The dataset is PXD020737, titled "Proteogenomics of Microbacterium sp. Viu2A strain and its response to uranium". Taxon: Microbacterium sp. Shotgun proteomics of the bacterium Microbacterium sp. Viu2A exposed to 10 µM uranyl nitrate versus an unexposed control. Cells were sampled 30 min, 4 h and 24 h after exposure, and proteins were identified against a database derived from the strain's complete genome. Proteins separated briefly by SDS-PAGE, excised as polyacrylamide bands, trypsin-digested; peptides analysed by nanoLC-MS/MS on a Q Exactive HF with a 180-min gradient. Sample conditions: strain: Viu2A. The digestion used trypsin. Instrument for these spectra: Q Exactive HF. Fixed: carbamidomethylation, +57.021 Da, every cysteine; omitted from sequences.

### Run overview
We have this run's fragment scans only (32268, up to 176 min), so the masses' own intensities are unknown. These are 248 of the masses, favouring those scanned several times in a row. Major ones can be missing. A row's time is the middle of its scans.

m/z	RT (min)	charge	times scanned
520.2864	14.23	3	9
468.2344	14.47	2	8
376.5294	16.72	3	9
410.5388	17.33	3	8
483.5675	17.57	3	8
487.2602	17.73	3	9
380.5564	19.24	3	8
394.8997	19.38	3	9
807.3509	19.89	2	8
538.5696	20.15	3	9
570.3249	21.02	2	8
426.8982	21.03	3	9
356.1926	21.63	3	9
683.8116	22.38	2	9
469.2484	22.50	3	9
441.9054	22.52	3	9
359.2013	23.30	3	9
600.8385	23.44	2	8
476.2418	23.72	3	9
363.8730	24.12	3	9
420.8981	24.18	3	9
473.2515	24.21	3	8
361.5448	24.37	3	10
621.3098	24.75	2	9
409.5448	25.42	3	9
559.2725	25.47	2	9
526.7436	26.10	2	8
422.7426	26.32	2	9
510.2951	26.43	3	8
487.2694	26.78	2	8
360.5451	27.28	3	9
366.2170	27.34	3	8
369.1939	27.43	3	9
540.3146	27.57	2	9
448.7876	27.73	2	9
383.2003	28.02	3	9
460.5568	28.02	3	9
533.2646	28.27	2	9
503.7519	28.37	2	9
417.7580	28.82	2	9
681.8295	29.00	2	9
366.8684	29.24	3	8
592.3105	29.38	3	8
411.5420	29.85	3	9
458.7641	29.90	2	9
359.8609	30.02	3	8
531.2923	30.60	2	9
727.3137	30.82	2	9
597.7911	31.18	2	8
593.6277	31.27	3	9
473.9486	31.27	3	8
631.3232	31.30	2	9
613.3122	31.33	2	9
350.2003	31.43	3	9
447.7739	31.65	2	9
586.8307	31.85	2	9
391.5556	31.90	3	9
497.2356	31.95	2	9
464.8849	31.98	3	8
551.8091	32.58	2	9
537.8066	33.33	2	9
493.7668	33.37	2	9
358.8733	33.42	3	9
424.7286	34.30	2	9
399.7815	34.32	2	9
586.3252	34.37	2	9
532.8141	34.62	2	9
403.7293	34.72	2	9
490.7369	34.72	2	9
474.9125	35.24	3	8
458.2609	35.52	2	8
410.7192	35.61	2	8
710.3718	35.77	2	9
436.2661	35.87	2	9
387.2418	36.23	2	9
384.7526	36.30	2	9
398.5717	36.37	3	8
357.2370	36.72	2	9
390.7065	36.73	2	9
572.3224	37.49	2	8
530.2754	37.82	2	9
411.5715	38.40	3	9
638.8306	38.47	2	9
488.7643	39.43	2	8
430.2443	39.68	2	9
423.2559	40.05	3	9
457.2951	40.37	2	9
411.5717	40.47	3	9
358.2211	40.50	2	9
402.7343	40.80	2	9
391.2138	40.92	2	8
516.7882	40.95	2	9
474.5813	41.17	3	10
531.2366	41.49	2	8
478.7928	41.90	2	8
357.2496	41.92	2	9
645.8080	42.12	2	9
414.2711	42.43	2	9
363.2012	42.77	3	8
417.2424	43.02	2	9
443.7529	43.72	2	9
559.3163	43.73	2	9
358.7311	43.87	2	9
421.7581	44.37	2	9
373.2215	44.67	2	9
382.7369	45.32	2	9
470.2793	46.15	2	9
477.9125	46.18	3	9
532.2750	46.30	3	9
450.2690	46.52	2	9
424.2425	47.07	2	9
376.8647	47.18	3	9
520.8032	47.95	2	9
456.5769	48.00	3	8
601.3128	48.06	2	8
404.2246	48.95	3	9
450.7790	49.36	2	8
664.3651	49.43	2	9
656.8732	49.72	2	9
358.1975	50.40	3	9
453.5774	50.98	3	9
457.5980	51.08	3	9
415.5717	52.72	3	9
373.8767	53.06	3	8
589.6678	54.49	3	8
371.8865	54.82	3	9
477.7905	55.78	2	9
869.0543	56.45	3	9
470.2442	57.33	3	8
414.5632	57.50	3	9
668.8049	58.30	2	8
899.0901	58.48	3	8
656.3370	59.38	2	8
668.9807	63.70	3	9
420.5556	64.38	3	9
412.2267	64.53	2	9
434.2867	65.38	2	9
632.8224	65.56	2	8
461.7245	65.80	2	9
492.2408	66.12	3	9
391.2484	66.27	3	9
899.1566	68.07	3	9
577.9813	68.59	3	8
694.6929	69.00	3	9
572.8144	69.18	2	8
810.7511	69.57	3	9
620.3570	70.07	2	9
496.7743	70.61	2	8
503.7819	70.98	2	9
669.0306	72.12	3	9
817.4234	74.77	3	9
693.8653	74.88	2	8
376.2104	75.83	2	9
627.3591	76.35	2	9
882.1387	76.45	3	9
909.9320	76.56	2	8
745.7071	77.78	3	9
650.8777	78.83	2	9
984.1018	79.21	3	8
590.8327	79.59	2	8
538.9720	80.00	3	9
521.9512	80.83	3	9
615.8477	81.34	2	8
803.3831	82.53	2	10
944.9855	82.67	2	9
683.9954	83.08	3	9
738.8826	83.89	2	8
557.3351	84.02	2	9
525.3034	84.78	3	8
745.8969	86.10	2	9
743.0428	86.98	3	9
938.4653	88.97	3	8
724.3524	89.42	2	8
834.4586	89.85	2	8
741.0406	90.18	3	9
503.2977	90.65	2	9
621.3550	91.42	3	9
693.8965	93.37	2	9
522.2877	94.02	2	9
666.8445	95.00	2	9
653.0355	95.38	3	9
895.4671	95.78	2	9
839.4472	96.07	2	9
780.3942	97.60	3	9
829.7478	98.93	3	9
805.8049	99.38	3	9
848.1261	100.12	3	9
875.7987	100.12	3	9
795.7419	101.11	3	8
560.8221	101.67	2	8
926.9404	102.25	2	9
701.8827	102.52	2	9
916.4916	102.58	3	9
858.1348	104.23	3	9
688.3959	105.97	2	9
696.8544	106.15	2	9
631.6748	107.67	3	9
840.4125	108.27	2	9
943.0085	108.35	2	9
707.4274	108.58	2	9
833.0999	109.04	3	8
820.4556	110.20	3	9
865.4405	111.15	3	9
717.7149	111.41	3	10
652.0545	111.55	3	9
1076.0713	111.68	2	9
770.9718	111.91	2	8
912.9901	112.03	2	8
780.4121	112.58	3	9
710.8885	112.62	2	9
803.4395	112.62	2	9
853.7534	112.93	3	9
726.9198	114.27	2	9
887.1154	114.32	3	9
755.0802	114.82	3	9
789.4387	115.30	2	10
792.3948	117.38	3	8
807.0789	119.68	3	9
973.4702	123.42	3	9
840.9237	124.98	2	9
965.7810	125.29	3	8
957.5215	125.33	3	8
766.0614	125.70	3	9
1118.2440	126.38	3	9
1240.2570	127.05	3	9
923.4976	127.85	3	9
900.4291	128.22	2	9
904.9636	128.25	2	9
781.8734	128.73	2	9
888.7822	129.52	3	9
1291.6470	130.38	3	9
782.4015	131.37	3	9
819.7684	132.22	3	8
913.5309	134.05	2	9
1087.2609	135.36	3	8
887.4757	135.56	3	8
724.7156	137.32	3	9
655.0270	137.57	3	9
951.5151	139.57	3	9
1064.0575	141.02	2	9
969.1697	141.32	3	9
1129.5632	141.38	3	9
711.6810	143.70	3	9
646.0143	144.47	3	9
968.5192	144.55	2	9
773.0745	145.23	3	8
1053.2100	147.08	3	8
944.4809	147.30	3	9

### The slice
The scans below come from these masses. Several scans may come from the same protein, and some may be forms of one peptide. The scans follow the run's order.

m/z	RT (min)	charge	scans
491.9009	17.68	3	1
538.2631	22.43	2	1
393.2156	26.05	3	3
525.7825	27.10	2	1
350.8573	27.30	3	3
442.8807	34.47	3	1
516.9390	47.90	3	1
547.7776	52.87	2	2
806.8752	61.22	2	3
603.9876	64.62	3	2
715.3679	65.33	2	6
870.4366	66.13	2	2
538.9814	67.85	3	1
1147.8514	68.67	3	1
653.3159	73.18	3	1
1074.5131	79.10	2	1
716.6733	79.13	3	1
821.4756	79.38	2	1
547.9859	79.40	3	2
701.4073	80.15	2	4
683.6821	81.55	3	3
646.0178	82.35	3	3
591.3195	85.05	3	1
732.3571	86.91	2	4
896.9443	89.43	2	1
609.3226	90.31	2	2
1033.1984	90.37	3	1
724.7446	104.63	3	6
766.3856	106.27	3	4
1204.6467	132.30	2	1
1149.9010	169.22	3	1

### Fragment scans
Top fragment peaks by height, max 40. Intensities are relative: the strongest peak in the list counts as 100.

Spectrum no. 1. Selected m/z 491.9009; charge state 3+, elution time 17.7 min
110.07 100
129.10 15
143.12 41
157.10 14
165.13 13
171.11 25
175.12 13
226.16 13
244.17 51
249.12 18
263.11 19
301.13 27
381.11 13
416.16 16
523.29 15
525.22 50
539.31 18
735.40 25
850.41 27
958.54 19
Peaks accounted for: imm H at 110.07 | y2 at 244.17 | b4 at 525.22 | b2 at 301.13 | y8 at 850.41 | b4^2 at 263.11 | y1-18 at 129.10 | int VG at 157.10 | y2-18 at 226.16
Candidate sequences: {"HYSHVGTGNYNPK": 0.90}

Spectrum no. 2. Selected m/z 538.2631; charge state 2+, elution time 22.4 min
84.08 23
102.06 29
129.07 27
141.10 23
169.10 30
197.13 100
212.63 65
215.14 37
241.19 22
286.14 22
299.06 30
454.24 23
Peaks accounted for: no assignments
Candidate sequences: unassigned

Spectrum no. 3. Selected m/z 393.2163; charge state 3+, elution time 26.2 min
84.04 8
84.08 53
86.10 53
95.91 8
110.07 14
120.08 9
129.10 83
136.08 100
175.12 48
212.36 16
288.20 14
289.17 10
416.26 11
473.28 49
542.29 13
Peaks accounted for: imm Y at 136.08 | a2 at 129.10 | imm K-17 at 84.08 | imm L/I at 86.10 | y4 at 473.28 | y1 at 175.12 | y2 at 288.20 | b6 at 542.29 | y3 at 416.26 | imm E-18 at 84.04
Candidate sequences: {"GVKAEGYGQLR": 0.99}

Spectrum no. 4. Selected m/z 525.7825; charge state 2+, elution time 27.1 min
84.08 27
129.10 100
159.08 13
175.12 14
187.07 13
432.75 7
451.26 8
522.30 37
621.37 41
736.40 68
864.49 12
Peaks accounted for: y6 at 736.40 | y5 at 621.37 | y4 at 522.30 | imm K-17 at 84.08 | y1 at 175.12 | a2 at 159.08 | b2 at 187.07 | y7 at 864.49 | y3 at 451.26 | y7^2 at 432.75
Candidate sequences: {"GEKDVAYLR": 0.99}

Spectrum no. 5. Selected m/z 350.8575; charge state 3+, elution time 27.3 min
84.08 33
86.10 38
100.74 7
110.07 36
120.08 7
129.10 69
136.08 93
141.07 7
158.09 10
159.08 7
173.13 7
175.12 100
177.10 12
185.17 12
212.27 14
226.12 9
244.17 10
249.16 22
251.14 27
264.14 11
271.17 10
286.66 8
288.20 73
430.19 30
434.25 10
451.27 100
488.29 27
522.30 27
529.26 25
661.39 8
The same neutral mass as scan 4, in a different charge state and at about the same time. Shared peaks include that scan's y1, y3 and y4.
Peaks accounted for: y1 at 175.12 | y3 at 451.27 | imm Y at 136.08 | y2 at 288.20 | imm L/I at 86.10 | imm K-17 at 84.08 | b4 at 430.19 | y4 at 522.30 | b5 at 529.26 | y2-17 at 271.17 | y1-17 at 158.09 | a2 at 159.08
Candidate sequences: {"GEKDVAYLR": 0.99}

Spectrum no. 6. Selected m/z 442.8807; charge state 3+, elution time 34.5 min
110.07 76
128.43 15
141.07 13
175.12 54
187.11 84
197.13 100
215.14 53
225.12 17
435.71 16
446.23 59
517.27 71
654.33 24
Peaks accounted for: imm H at 110.07 | y5 at 517.27 | y4 at 446.23 | y1 at 175.12 | a2 at 215.14 | y6 at 654.33 | b2-18 at 225.12 | y8^2 at 435.71
Candidate sequences: {"ELDVTDHAGVDR": 0.90}

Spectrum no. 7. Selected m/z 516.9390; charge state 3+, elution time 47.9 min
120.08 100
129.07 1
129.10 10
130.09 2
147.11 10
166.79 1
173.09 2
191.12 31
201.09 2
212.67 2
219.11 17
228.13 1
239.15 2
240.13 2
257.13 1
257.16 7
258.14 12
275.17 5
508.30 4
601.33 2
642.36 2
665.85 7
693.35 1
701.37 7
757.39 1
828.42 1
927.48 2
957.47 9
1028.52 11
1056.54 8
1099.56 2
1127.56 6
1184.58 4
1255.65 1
Peaks accounted for: imm F at 120.08 | a2 at 191.12 | b2 at 219.11 | y2-17 at 258.14 | y1 at 147.11 | y1-18 at 129.10 | y13^2 at 701.37 | y12^2 at 665.85 | y2-18 at 257.16 | y2 at 275.17 | y9^2 at 508.30 | y1-17 at 130.09 | int TA at 173.09 | int AE at 201.09 | y11^2 at 601.33 | int VQ at 228.13
Candidate sequences: {"FAEADERLTAAVQK": 0.90}

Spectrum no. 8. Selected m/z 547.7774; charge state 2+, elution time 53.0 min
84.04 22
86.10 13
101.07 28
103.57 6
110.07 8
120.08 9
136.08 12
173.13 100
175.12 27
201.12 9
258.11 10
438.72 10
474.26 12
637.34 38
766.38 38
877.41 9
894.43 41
Peaks accounted for: a2 at 173.13 | y7 at 894.43 | y6 at 766.38 | y5 at 637.34 | imm Q at 101.07 | y1 at 175.12 | imm E-18 at 84.04 | imm L/I at 86.10 | y4 at 474.26 | imm Y at 136.08 | y7-18^2 at 438.72 | int QE at 258.11 | b2 at 201.12 | y7-17 at 877.41
Candidate sequences: {"SLQEYALDR": 0.99}

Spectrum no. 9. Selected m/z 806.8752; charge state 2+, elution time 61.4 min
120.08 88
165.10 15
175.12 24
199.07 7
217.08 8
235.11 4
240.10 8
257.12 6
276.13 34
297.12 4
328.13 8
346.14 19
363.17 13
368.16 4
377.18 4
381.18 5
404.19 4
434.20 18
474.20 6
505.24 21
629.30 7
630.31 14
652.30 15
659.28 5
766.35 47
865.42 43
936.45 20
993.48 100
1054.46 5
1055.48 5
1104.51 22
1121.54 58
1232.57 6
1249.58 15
Peaks accounted for: y10 at 993.48 | imm F at 120.08 | y11 at 1121.54 | y7 at 766.35 | y8 at 865.42 | int FQ at 276.13 | y1 at 175.12 | y11-17 at 1104.51 | y5 at 505.24 | y9 at 936.45 | b3-18 at 346.14 | y4 at 434.20 | y12 at 1249.58 | y6 at 652.30 | int SFQ at 363.17 | b2 at 217.08 | b2-18 at 199.07 | y12-17 at 1232.57 | int QQ at 257.12 | b4-18 at 474.20 | b6-18 at 659.28 | y3 at 377.18 | int SF at 235.11 | int FQQ at 404.19
Candidate sequences: {"ESFQQGAVNFAGSDR": 0.99}

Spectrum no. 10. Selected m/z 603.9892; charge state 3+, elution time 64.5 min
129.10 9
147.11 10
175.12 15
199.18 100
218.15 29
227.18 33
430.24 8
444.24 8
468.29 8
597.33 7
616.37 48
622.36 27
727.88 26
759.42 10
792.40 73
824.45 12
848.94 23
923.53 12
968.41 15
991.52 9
Peaks accounted for: a2 at 199.18 | y14^2 at 792.40 | y6 at 616.37 | b2 at 227.18 | y13^2 at 727.88 | y15^2 at 848.94 | y1 at 175.12 | y9 at 991.52
Candidate sequences: {"ILEGYRSPYDATVVAR": 0.90}

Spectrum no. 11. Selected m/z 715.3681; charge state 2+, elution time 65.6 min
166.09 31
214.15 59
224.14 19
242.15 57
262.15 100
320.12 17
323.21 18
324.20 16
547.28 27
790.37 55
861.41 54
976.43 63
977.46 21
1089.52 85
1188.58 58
Peaks accounted for: y2 at 262.15 | y11 at 1089.52 | y10 at 976.43 | a2 at 214.15 | y12 at 1188.58 | b2 at 242.15 | y8 at 790.37 | y9 at 861.41 | y5 at 547.28 | b2-18 at 224.14 | b3-18 at 323.21 | b3-17 at 324.20
Candidate sequences: {"QLVLDAGADVADSR": 0.99}

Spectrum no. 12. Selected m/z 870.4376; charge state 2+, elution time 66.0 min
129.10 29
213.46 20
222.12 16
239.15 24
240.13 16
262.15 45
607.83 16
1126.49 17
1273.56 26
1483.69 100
Peaks accounted for: y13 at 1483.69 | y2 at 262.15 | y11 at 1273.56 | b2-18 at 239.15 | y10 at 1126.49 | b2-17 at 240.13
Candidate sequences: {"KQPLFAGIEYSEDSR": 0.90}

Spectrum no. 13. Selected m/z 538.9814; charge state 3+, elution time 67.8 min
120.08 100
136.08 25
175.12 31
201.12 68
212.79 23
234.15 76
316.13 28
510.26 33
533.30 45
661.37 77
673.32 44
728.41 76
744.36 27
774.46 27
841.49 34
Peaks accounted for: y6 at 661.37 | b8 at 728.41 | int TV at 201.12 | y5 at 533.30 | b9 at 841.49 | y1 at 175.12 | y7 at 774.46
Candidate sequences: {"GRGSVATVLIQSGTLR": 0.90}

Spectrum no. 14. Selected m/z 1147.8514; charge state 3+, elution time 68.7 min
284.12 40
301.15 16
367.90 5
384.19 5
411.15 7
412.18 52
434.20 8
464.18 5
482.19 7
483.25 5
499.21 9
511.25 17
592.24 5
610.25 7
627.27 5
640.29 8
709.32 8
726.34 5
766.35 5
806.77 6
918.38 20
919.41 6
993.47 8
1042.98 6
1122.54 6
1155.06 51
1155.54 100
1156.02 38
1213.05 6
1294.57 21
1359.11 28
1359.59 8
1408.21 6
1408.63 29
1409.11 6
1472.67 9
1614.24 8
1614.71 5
Compared with scan 9, this peptide measures about 1828.80 Da heavier. The peaks in common include scan 9's y4, y7 and y10.
Peaks accounted for: int PDAQ at 412.18 | int PDA at 284.12 | int PDAQV at 511.25 | b5 at 499.21 | b7-17 at 709.32 | y10 at 993.47 | int PDAQVE at 640.29 | y4 at 434.20 | b6-17 at 610.25 | b5-17 at 482.19 | b4-17 at 411.15 | b6 at 627.27 | b7 at 726.34 | y7 at 766.35
Candidate sequences: {"TNPDAQVEYDPQGSGGGRESFQQGAVNFAGSDR": 0.60}

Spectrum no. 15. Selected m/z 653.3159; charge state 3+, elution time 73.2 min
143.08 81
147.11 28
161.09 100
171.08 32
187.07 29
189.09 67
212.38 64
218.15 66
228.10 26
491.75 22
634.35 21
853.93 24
Peaks accounted for: a2 at 161.09 | b2 at 189.09 | y2 at 218.15 | b2-18 at 171.08 | int GE at 187.07 | y1 at 147.11 | b3-18 at 228.10 | y6 at 634.35
Candidate sequences: {"STGEVM(+15.99)GIDRDFPTAFAK": 0.30, "STGEVM(+15.99)GLDRDFPTAFAK": 0.30}
I/L variants: identical fragment masses.

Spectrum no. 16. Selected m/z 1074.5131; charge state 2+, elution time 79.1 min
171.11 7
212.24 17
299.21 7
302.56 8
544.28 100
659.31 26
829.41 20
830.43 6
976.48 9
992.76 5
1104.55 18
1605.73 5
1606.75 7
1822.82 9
Peaks accounted for: y5 at 544.28 | y6 at 659.31 | y8 at 829.41 | y10 at 1104.55 | y9 at 976.48 | b2 at 171.11 | y15 at 1605.73
Candidate sequences: {"AVGVDTGGCNIQFAVDPTNGR": 0.90}

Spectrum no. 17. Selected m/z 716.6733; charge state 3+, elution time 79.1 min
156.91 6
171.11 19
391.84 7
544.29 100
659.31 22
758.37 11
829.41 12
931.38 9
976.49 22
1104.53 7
Same neutral mass as scan 16, in a different charge state and at about the same time. The peaks in common include that scan's b2, y5, y6, y8, y9 and y10.
Peaks accounted for: y5 at 544.29 | y6 at 659.31 | y9 at 976.49 | b2 at 171.11 | y8 at 829.41 | y7 at 758.37 | b10 at 931.38 | y10 at 1104.53
Candidate sequences: {"AVGVDTGGCNIQFAVDPTNGR": 0.90}

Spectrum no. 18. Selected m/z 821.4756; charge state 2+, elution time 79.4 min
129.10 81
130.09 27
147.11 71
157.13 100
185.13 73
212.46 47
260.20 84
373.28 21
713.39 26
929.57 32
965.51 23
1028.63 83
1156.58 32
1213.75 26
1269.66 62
Peaks accounted for: a2 at 157.13 | y2 at 260.20 | y9 at 1028.63 | y1-18 at 129.10 | b2 at 185.13 | y1 at 147.11 | b12 at 1269.66 | y8 at 929.57 | b11 at 1156.58 | y1-17 at 130.09 | y11 at 1213.75 | b7 at 713.39 | y3 at 373.28
Candidate sequences: {"ALEDGKVESLNLIIK": 0.99}

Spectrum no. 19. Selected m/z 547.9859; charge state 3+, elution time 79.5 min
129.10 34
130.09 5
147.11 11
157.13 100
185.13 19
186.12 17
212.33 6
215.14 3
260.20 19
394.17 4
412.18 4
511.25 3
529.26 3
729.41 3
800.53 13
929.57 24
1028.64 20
Same neutral mass as scan 18, at another charge and at about the same time. Recurring here: scan 18's b2, y1, y2, y8 and y9.
Peaks accounted for: a2 at 157.13 | y1-18 at 129.10 | y8 at 929.57 | y9 at 1028.64 | y2 at 260.20 | b2 at 185.13 | int GK at 186.12 | y7 at 800.53 | y1 at 147.11 | y1-17 at 130.09 | y13^2 at 729.41
Candidate sequences: {"ALEDGKVESLNLIIK": 0.90}

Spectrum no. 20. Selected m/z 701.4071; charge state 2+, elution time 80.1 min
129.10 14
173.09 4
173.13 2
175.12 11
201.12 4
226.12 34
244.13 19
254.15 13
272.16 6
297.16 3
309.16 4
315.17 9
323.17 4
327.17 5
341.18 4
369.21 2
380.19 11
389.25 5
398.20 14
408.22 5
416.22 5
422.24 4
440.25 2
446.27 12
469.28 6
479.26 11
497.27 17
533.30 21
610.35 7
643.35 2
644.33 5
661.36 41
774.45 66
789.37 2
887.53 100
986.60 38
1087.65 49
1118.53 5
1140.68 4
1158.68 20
Compared with scan 13, the neutral mass is about 213.12 Da lighter. Recurring here: scan 13's y1, y5, y6 and y7.
Peaks accounted for: y8 at 887.53 | y7 at 774.45 | y10 at 1087.65 | y6 at 661.36 | y9 at 986.60 | b3-18 at 226.12 | y5 at 533.30 | y11 at 1158.68 | b3 at 244.13 | b6-18 at 497.27 | b5-18 at 398.20 | int VAT-18 at 254.15 | y4 at 446.27 | y1 at 175.12 | b4 at 315.17 | b7-18 at 610.35 | int VAT at 272.16 | y6-17 at 644.33 | b5 at 416.22 | y3 at 389.25 | y11-18 at 1140.68 | int AT at 173.09 | int TV at 201.12 | b4-18 at 297.16 | int TV-28 at 173.13 | y6-18 at 643.35
Candidate sequences: {"GSVATVLIQSGTLR": 0.99}

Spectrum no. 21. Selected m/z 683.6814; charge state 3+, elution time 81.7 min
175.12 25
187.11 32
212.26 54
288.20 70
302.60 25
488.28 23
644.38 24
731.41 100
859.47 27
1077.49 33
Peaks accounted for: y7 at 731.41 | y2 at 288.20 | b9 at 1077.49 | y8 at 859.47 | y1 at 175.12 | y6 at 644.38 | y4 at 488.28
Candidate sequences: {"GMLKPEYEEIQSGVAEIR": 0.90}

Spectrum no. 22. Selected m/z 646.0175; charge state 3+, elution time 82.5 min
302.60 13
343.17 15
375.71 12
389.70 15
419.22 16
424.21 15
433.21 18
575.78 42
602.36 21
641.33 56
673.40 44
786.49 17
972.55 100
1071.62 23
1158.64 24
Peaks accounted for: y10 at 972.55 | b7 at 641.33 | y7 at 673.40 | b12^2 at 575.78 | y12 at 1158.64 | y11 at 1071.62 | y6 at 602.36 | b9^2 at 433.21 | y8 at 786.49 | b9-18^2 at 424.21 | b8^2 at 389.70 | b3 at 343.17
Candidate sequences: {"RADGIAGHSVGEIAALVGSR": 0.90}

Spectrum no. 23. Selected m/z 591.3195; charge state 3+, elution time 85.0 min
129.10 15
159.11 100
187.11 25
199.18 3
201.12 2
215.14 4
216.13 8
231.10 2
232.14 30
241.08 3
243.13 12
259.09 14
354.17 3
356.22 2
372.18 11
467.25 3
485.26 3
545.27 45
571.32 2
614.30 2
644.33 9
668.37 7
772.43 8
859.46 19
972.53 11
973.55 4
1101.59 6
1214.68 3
Peaks accounted for: a2 at 159.11 | y5 at 545.27 | y2 at 232.14 | b2 at 187.11 | y8 at 859.46 | int EE at 259.09 | int EL at 243.13 | int EEL at 372.18 | y6 at 644.33 | int SK at 216.13 | y7 at 772.43 | y10 at 1101.59 | int EL-28 at 215.14 | int EELL at 485.26 | y11 at 1214.68 | int EEL-18 at 354.17 | int EE-18 at 241.08 | int ELL at 356.22 | int IS at 201.12 | int EE-28 at 231.10
Candidate sequences: {"SVEELLEISKVPTDGR": 0.99}

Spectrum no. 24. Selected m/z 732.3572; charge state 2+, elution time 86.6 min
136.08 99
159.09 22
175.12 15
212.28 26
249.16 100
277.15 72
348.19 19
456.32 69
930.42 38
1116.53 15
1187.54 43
Peaks accounted for: a2 at 249.16 | imm Y at 136.08 | b2 at 277.15 | y4 at 456.32 | y10 at 1187.54 | imm W at 159.09 | b3 at 348.19 | y9 at 1116.53
Candidate sequences: {"LYAWDDEDPVLK": 0.90}

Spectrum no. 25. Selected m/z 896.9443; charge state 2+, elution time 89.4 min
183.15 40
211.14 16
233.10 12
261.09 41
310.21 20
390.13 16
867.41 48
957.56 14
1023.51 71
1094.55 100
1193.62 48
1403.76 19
Peaks accounted for: y11 at 1094.55 | y10 at 1023.51 | y12 at 1193.62 | y8 at 867.41 | b2 at 261.09 | int PI-28 at 183.15 | int PIV at 310.21 | y14 at 1403.76 | int PI at 211.14 | b3 at 390.13 | a2 at 233.10
Candidate sequences: {"MEEPIVAGVATDFSQAK": 0.90}

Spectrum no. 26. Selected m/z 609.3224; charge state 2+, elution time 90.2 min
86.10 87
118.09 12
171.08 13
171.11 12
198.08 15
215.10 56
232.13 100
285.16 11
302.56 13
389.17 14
Peaks accounted for: y2 at 232.13 | imm L/I at 86.10 | y2-17 at 215.10 | b4 at 389.17 | b2-18 at 171.08 | y1 at 118.09 | int LG at 171.11 | int GIN at 285.16
Candidate sequences: {"STEATAAALGINV": 0.90}

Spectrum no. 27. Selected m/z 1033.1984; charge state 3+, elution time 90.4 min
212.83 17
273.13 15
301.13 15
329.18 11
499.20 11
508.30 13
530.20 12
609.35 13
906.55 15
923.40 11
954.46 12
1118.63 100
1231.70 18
Peaks accounted for: y10 at 1118.63 | y11 at 1231.70 | int NW-28 at 273.13 | y8 at 906.55 | int NW at 301.13 | y5 at 609.35 | y4 at 508.30 | int NWND at 530.20 | b3 at 329.18
Candidate sequences: {"ITNWNDPAIAEDNPDAKLPDLAITPVHR as its M+1 isotope": 0.55}

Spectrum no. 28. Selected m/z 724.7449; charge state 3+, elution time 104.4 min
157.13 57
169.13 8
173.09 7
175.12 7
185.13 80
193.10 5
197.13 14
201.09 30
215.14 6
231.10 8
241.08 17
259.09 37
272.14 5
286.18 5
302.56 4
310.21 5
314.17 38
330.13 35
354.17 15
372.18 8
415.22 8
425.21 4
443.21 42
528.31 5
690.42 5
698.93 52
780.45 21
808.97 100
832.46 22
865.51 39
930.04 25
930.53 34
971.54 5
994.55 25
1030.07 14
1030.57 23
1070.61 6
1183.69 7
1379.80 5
Peaks accounted for: y15^2 at 808.97 | b2 at 185.13 | a2 at 157.13 | y13^2 at 698.93 | b4 at 443.21 | y16^2 at 865.51 | b3 at 314.17 | int EE at 259.09 | int AEE at 330.13 | int AE at 201.09 | y17^2 at 930.04 | y18^2 at 994.55 | y19^2 13C at 1030.57 | y8 at 832.46 | y14^2 at 780.45 | int EE-18 at 241.08 | int EEI-18 at 354.17 | int PV at 197.13 | y19^2 at 1030.07 | int EE-28 at 231.10 | int EEI at 372.18 | int PV-28 at 169.13 | a4 at 415.22 | int AE-28 at 173.09 | y11-17 at 1183.69 | y1 at 175.12 | y10-17 at 1070.61 | int PVL at 310.21 | y9-17 at 971.54 | y3-17 at 272.14 | y13-17 at 1379.80 | a3 at 286.18 | y13-17^2 at 690.42 | b4-18 at 425.21
Candidate sequences: {"IAEEIGYPVLVRPSFVLGGR": 0.90}

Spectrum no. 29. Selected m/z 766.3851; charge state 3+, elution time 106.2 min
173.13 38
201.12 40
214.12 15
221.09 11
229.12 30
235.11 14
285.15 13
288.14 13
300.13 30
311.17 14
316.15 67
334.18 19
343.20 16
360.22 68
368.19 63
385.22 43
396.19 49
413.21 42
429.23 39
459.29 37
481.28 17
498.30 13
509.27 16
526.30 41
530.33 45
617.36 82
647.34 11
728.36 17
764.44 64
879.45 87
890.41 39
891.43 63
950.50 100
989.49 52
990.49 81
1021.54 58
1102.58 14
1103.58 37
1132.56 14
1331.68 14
Peaks accounted for: y9 at 950.50 | y8 at 879.45 | y6 at 617.36 | y19-18^2 at 990.49 | y3 at 360.22 | int IDS at 316.15 | y7 at 764.44 | y10 at 1021.54 | b5-17 at 396.19 | y5 at 530.33 | a5 at 385.22 | b5 at 413.21 | b6 at 526.30 | int ID-28 at 201.12 | y4 at 459.29 | b4 at 300.13 | int ID at 229.12 | int IGY at 334.18 | b8-18 at 728.36 | y3-17 at 343.20 | b6-17 at 509.27 | int VN at 214.12 | y11-17 at 1132.56 | int FS at 235.11 | a6 at 498.30 | int AVN at 285.15 | int GY at 221.09
Candidate sequences: {"GGQGLIGYIDSSQAADFSAVNVK": 0.99}

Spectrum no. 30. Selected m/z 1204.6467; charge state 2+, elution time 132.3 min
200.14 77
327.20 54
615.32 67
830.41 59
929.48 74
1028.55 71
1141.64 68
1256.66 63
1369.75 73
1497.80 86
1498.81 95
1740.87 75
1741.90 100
Peaks accounted for: y16 13C at 1498.81 | y16 at 1497.80 | a2 at 200.14 | y18 at 1740.87 | y10 at 929.48 | y14 at 1369.75 | y11 at 1028.55 | y12 at 1141.64 | y7 at 615.32 | y13 at 1256.66 | y9 at 830.41 | b3 at 327.20
Candidate sequences: {"NIVDLINEGAIDIVVNTPSGGAAR": 0.90}

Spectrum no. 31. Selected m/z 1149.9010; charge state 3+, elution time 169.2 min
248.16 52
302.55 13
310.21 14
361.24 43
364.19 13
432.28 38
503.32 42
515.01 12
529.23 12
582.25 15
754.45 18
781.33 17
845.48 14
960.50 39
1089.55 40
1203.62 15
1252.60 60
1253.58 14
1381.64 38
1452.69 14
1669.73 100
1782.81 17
Peaks accounted for: y15 at 1669.73 | y11 at 1252.60 | y2 at 248.16 | y3 at 361.24 | y5 at 503.32 | y10 at 1089.55 | y9 at 960.50 | y12 at 1381.64 | y4 at 432.28 | b8 at 781.33 | y16 at 1782.81 | b12 at 1203.62 | y13 at 1452.69 | y8 at 845.48 | int PVL at 310.21 | int SYL at 364.19 | b6-18 at 529.23
Candidate sequences: {"TTTADGAYPVLLVSYLIGCAEYEDENVAALTK": 0.90}

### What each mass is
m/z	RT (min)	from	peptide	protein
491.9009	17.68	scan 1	HYSHVGTGNYNPK	ppk
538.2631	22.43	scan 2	unassigned	-
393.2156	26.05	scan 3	GVKAEGYGQLR	UPF0182 protein F6W70_05645 (A0AAD3ZZE3)
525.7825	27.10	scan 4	GEKDVAYLR	mqo
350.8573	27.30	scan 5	GEKDVAYLR	mqo
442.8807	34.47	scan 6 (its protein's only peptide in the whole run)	ELDVTDHAGVDR	SDR family oxidoreductase (A0ACD4B747) (rests on one peptide)
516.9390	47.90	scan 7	FAEADERLTAAVQK	UPF0182 protein F6W70_05645 (A0AAD3ZZE3)
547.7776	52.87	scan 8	SLQEYALDR	carB
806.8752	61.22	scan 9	ESFQQGAVNFAGSDR	pstS
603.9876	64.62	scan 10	ILEGYRSPYDATVVAR	gatA
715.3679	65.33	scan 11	QLVLDAGADVADSR	carB
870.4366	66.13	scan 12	KQPLFAGIEYSEDSR	mqo
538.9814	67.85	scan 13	GRGSVATVLIQSGTLR	infB
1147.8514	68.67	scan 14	TNPDAQVEYDPQGSGGGRESFQQGAVNFAGSDR (uncertain)	pstS, if the peptide is right
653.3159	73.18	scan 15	STGEVM(+15.99)GIDRDFPTAFAK (only a guess)	carB, if the peptide is right
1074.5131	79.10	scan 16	AVGVDTGGCNIQFAVDPTNGR	carB
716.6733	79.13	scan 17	AVGVDTGGCNIQFAVDPTNGR	carB
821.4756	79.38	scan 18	ALEDGKVESLNLIIK	infB
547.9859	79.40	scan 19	ALEDGKVESLNLIIK	infB
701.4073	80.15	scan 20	GSVATVLIQSGTLR	infB
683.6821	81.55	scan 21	GMLKPEYEEIQSGVAEIR	infB
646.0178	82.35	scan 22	RADGIAGHSVGEIAALVGSR	[acyl-carrier-protein] S-malonyltransferase (A0A4Y4B8K9)
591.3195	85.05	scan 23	SVEELLEISKVPTDGR	carB
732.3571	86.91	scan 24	LYAWDDEDPVLK	UPF0182 protein F6W70_05645 (A0AAD3ZZE3)
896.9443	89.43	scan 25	MEEPIVAGVATDFSQAK	Aspartate kinase (A0ACD4B3Z8)
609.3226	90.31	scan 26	STEATAAALGINV	mqo
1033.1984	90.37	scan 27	ITNWNDPAIAEDNPDAKLPDLAITPVHR as its M+1 isotope (uncertain)	pstS, if the peptide is right
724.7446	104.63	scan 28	IAEEIGYPVLVRPSFVLGGR	carB
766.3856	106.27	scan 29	GGQGLIGYIDSSQAADFSAVNVK	pstS
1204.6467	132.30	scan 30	NIVDLINEGAIDIVVNTPSGGAAR	carB
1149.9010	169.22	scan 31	TTTADGAYPVLLVSYLIGCAEYEDENVAALTK	pstS

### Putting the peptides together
- Scans 3, 7 and 24: 3 peptides of UPF0182 protein F6W70_05645 (F6W70_05645, A0AAD3ZZE3, Microbacterium maritypicum). These scans cover residues 642-653, 774-784 and 947-960 of its 970 residues.
- Scans 4, 5, 12 and 26: 3 peptides of Probable malate:quinone oxidoreductase (mqo, A0A4Y4B1B1, Microbacterium maritypicum). These scans cover residues 119-127, 135-149 and 478-490 of its 490 residues.
- Scans 8, 11, 16, 17, 23, 28 and 30: 6 peptides of Carbamoyl phosphate synthase large chain (carB, A0AAJ5VEA5, Microbacterium maritypicum). These scans cover residues 134-147, 274-294, 416-431, 701-720, 1018-1041 and 1083-1091 of its 1095 residues. Scan 15 may belong here too.
- Scans 9, 29 and 31: 3 peptides of Phosphate ABC transporter substrate-binding protein PstS (pstS, A0ACD4B4D9, Microbacterium maritypicum). These scans cover residues 87-101, 237-259 and 297-328 of its 368 residues. Scans 14 and 27 may belong here too.
- Scans 13, 18, 19, 20 and 21: 4 peptides of Translation initiation factor IF-2 (infB, A0AAD4A005, Microbacterium maritypicum). These scans cover residues 605-620, 709-723 and 814-831 of its 919 residues.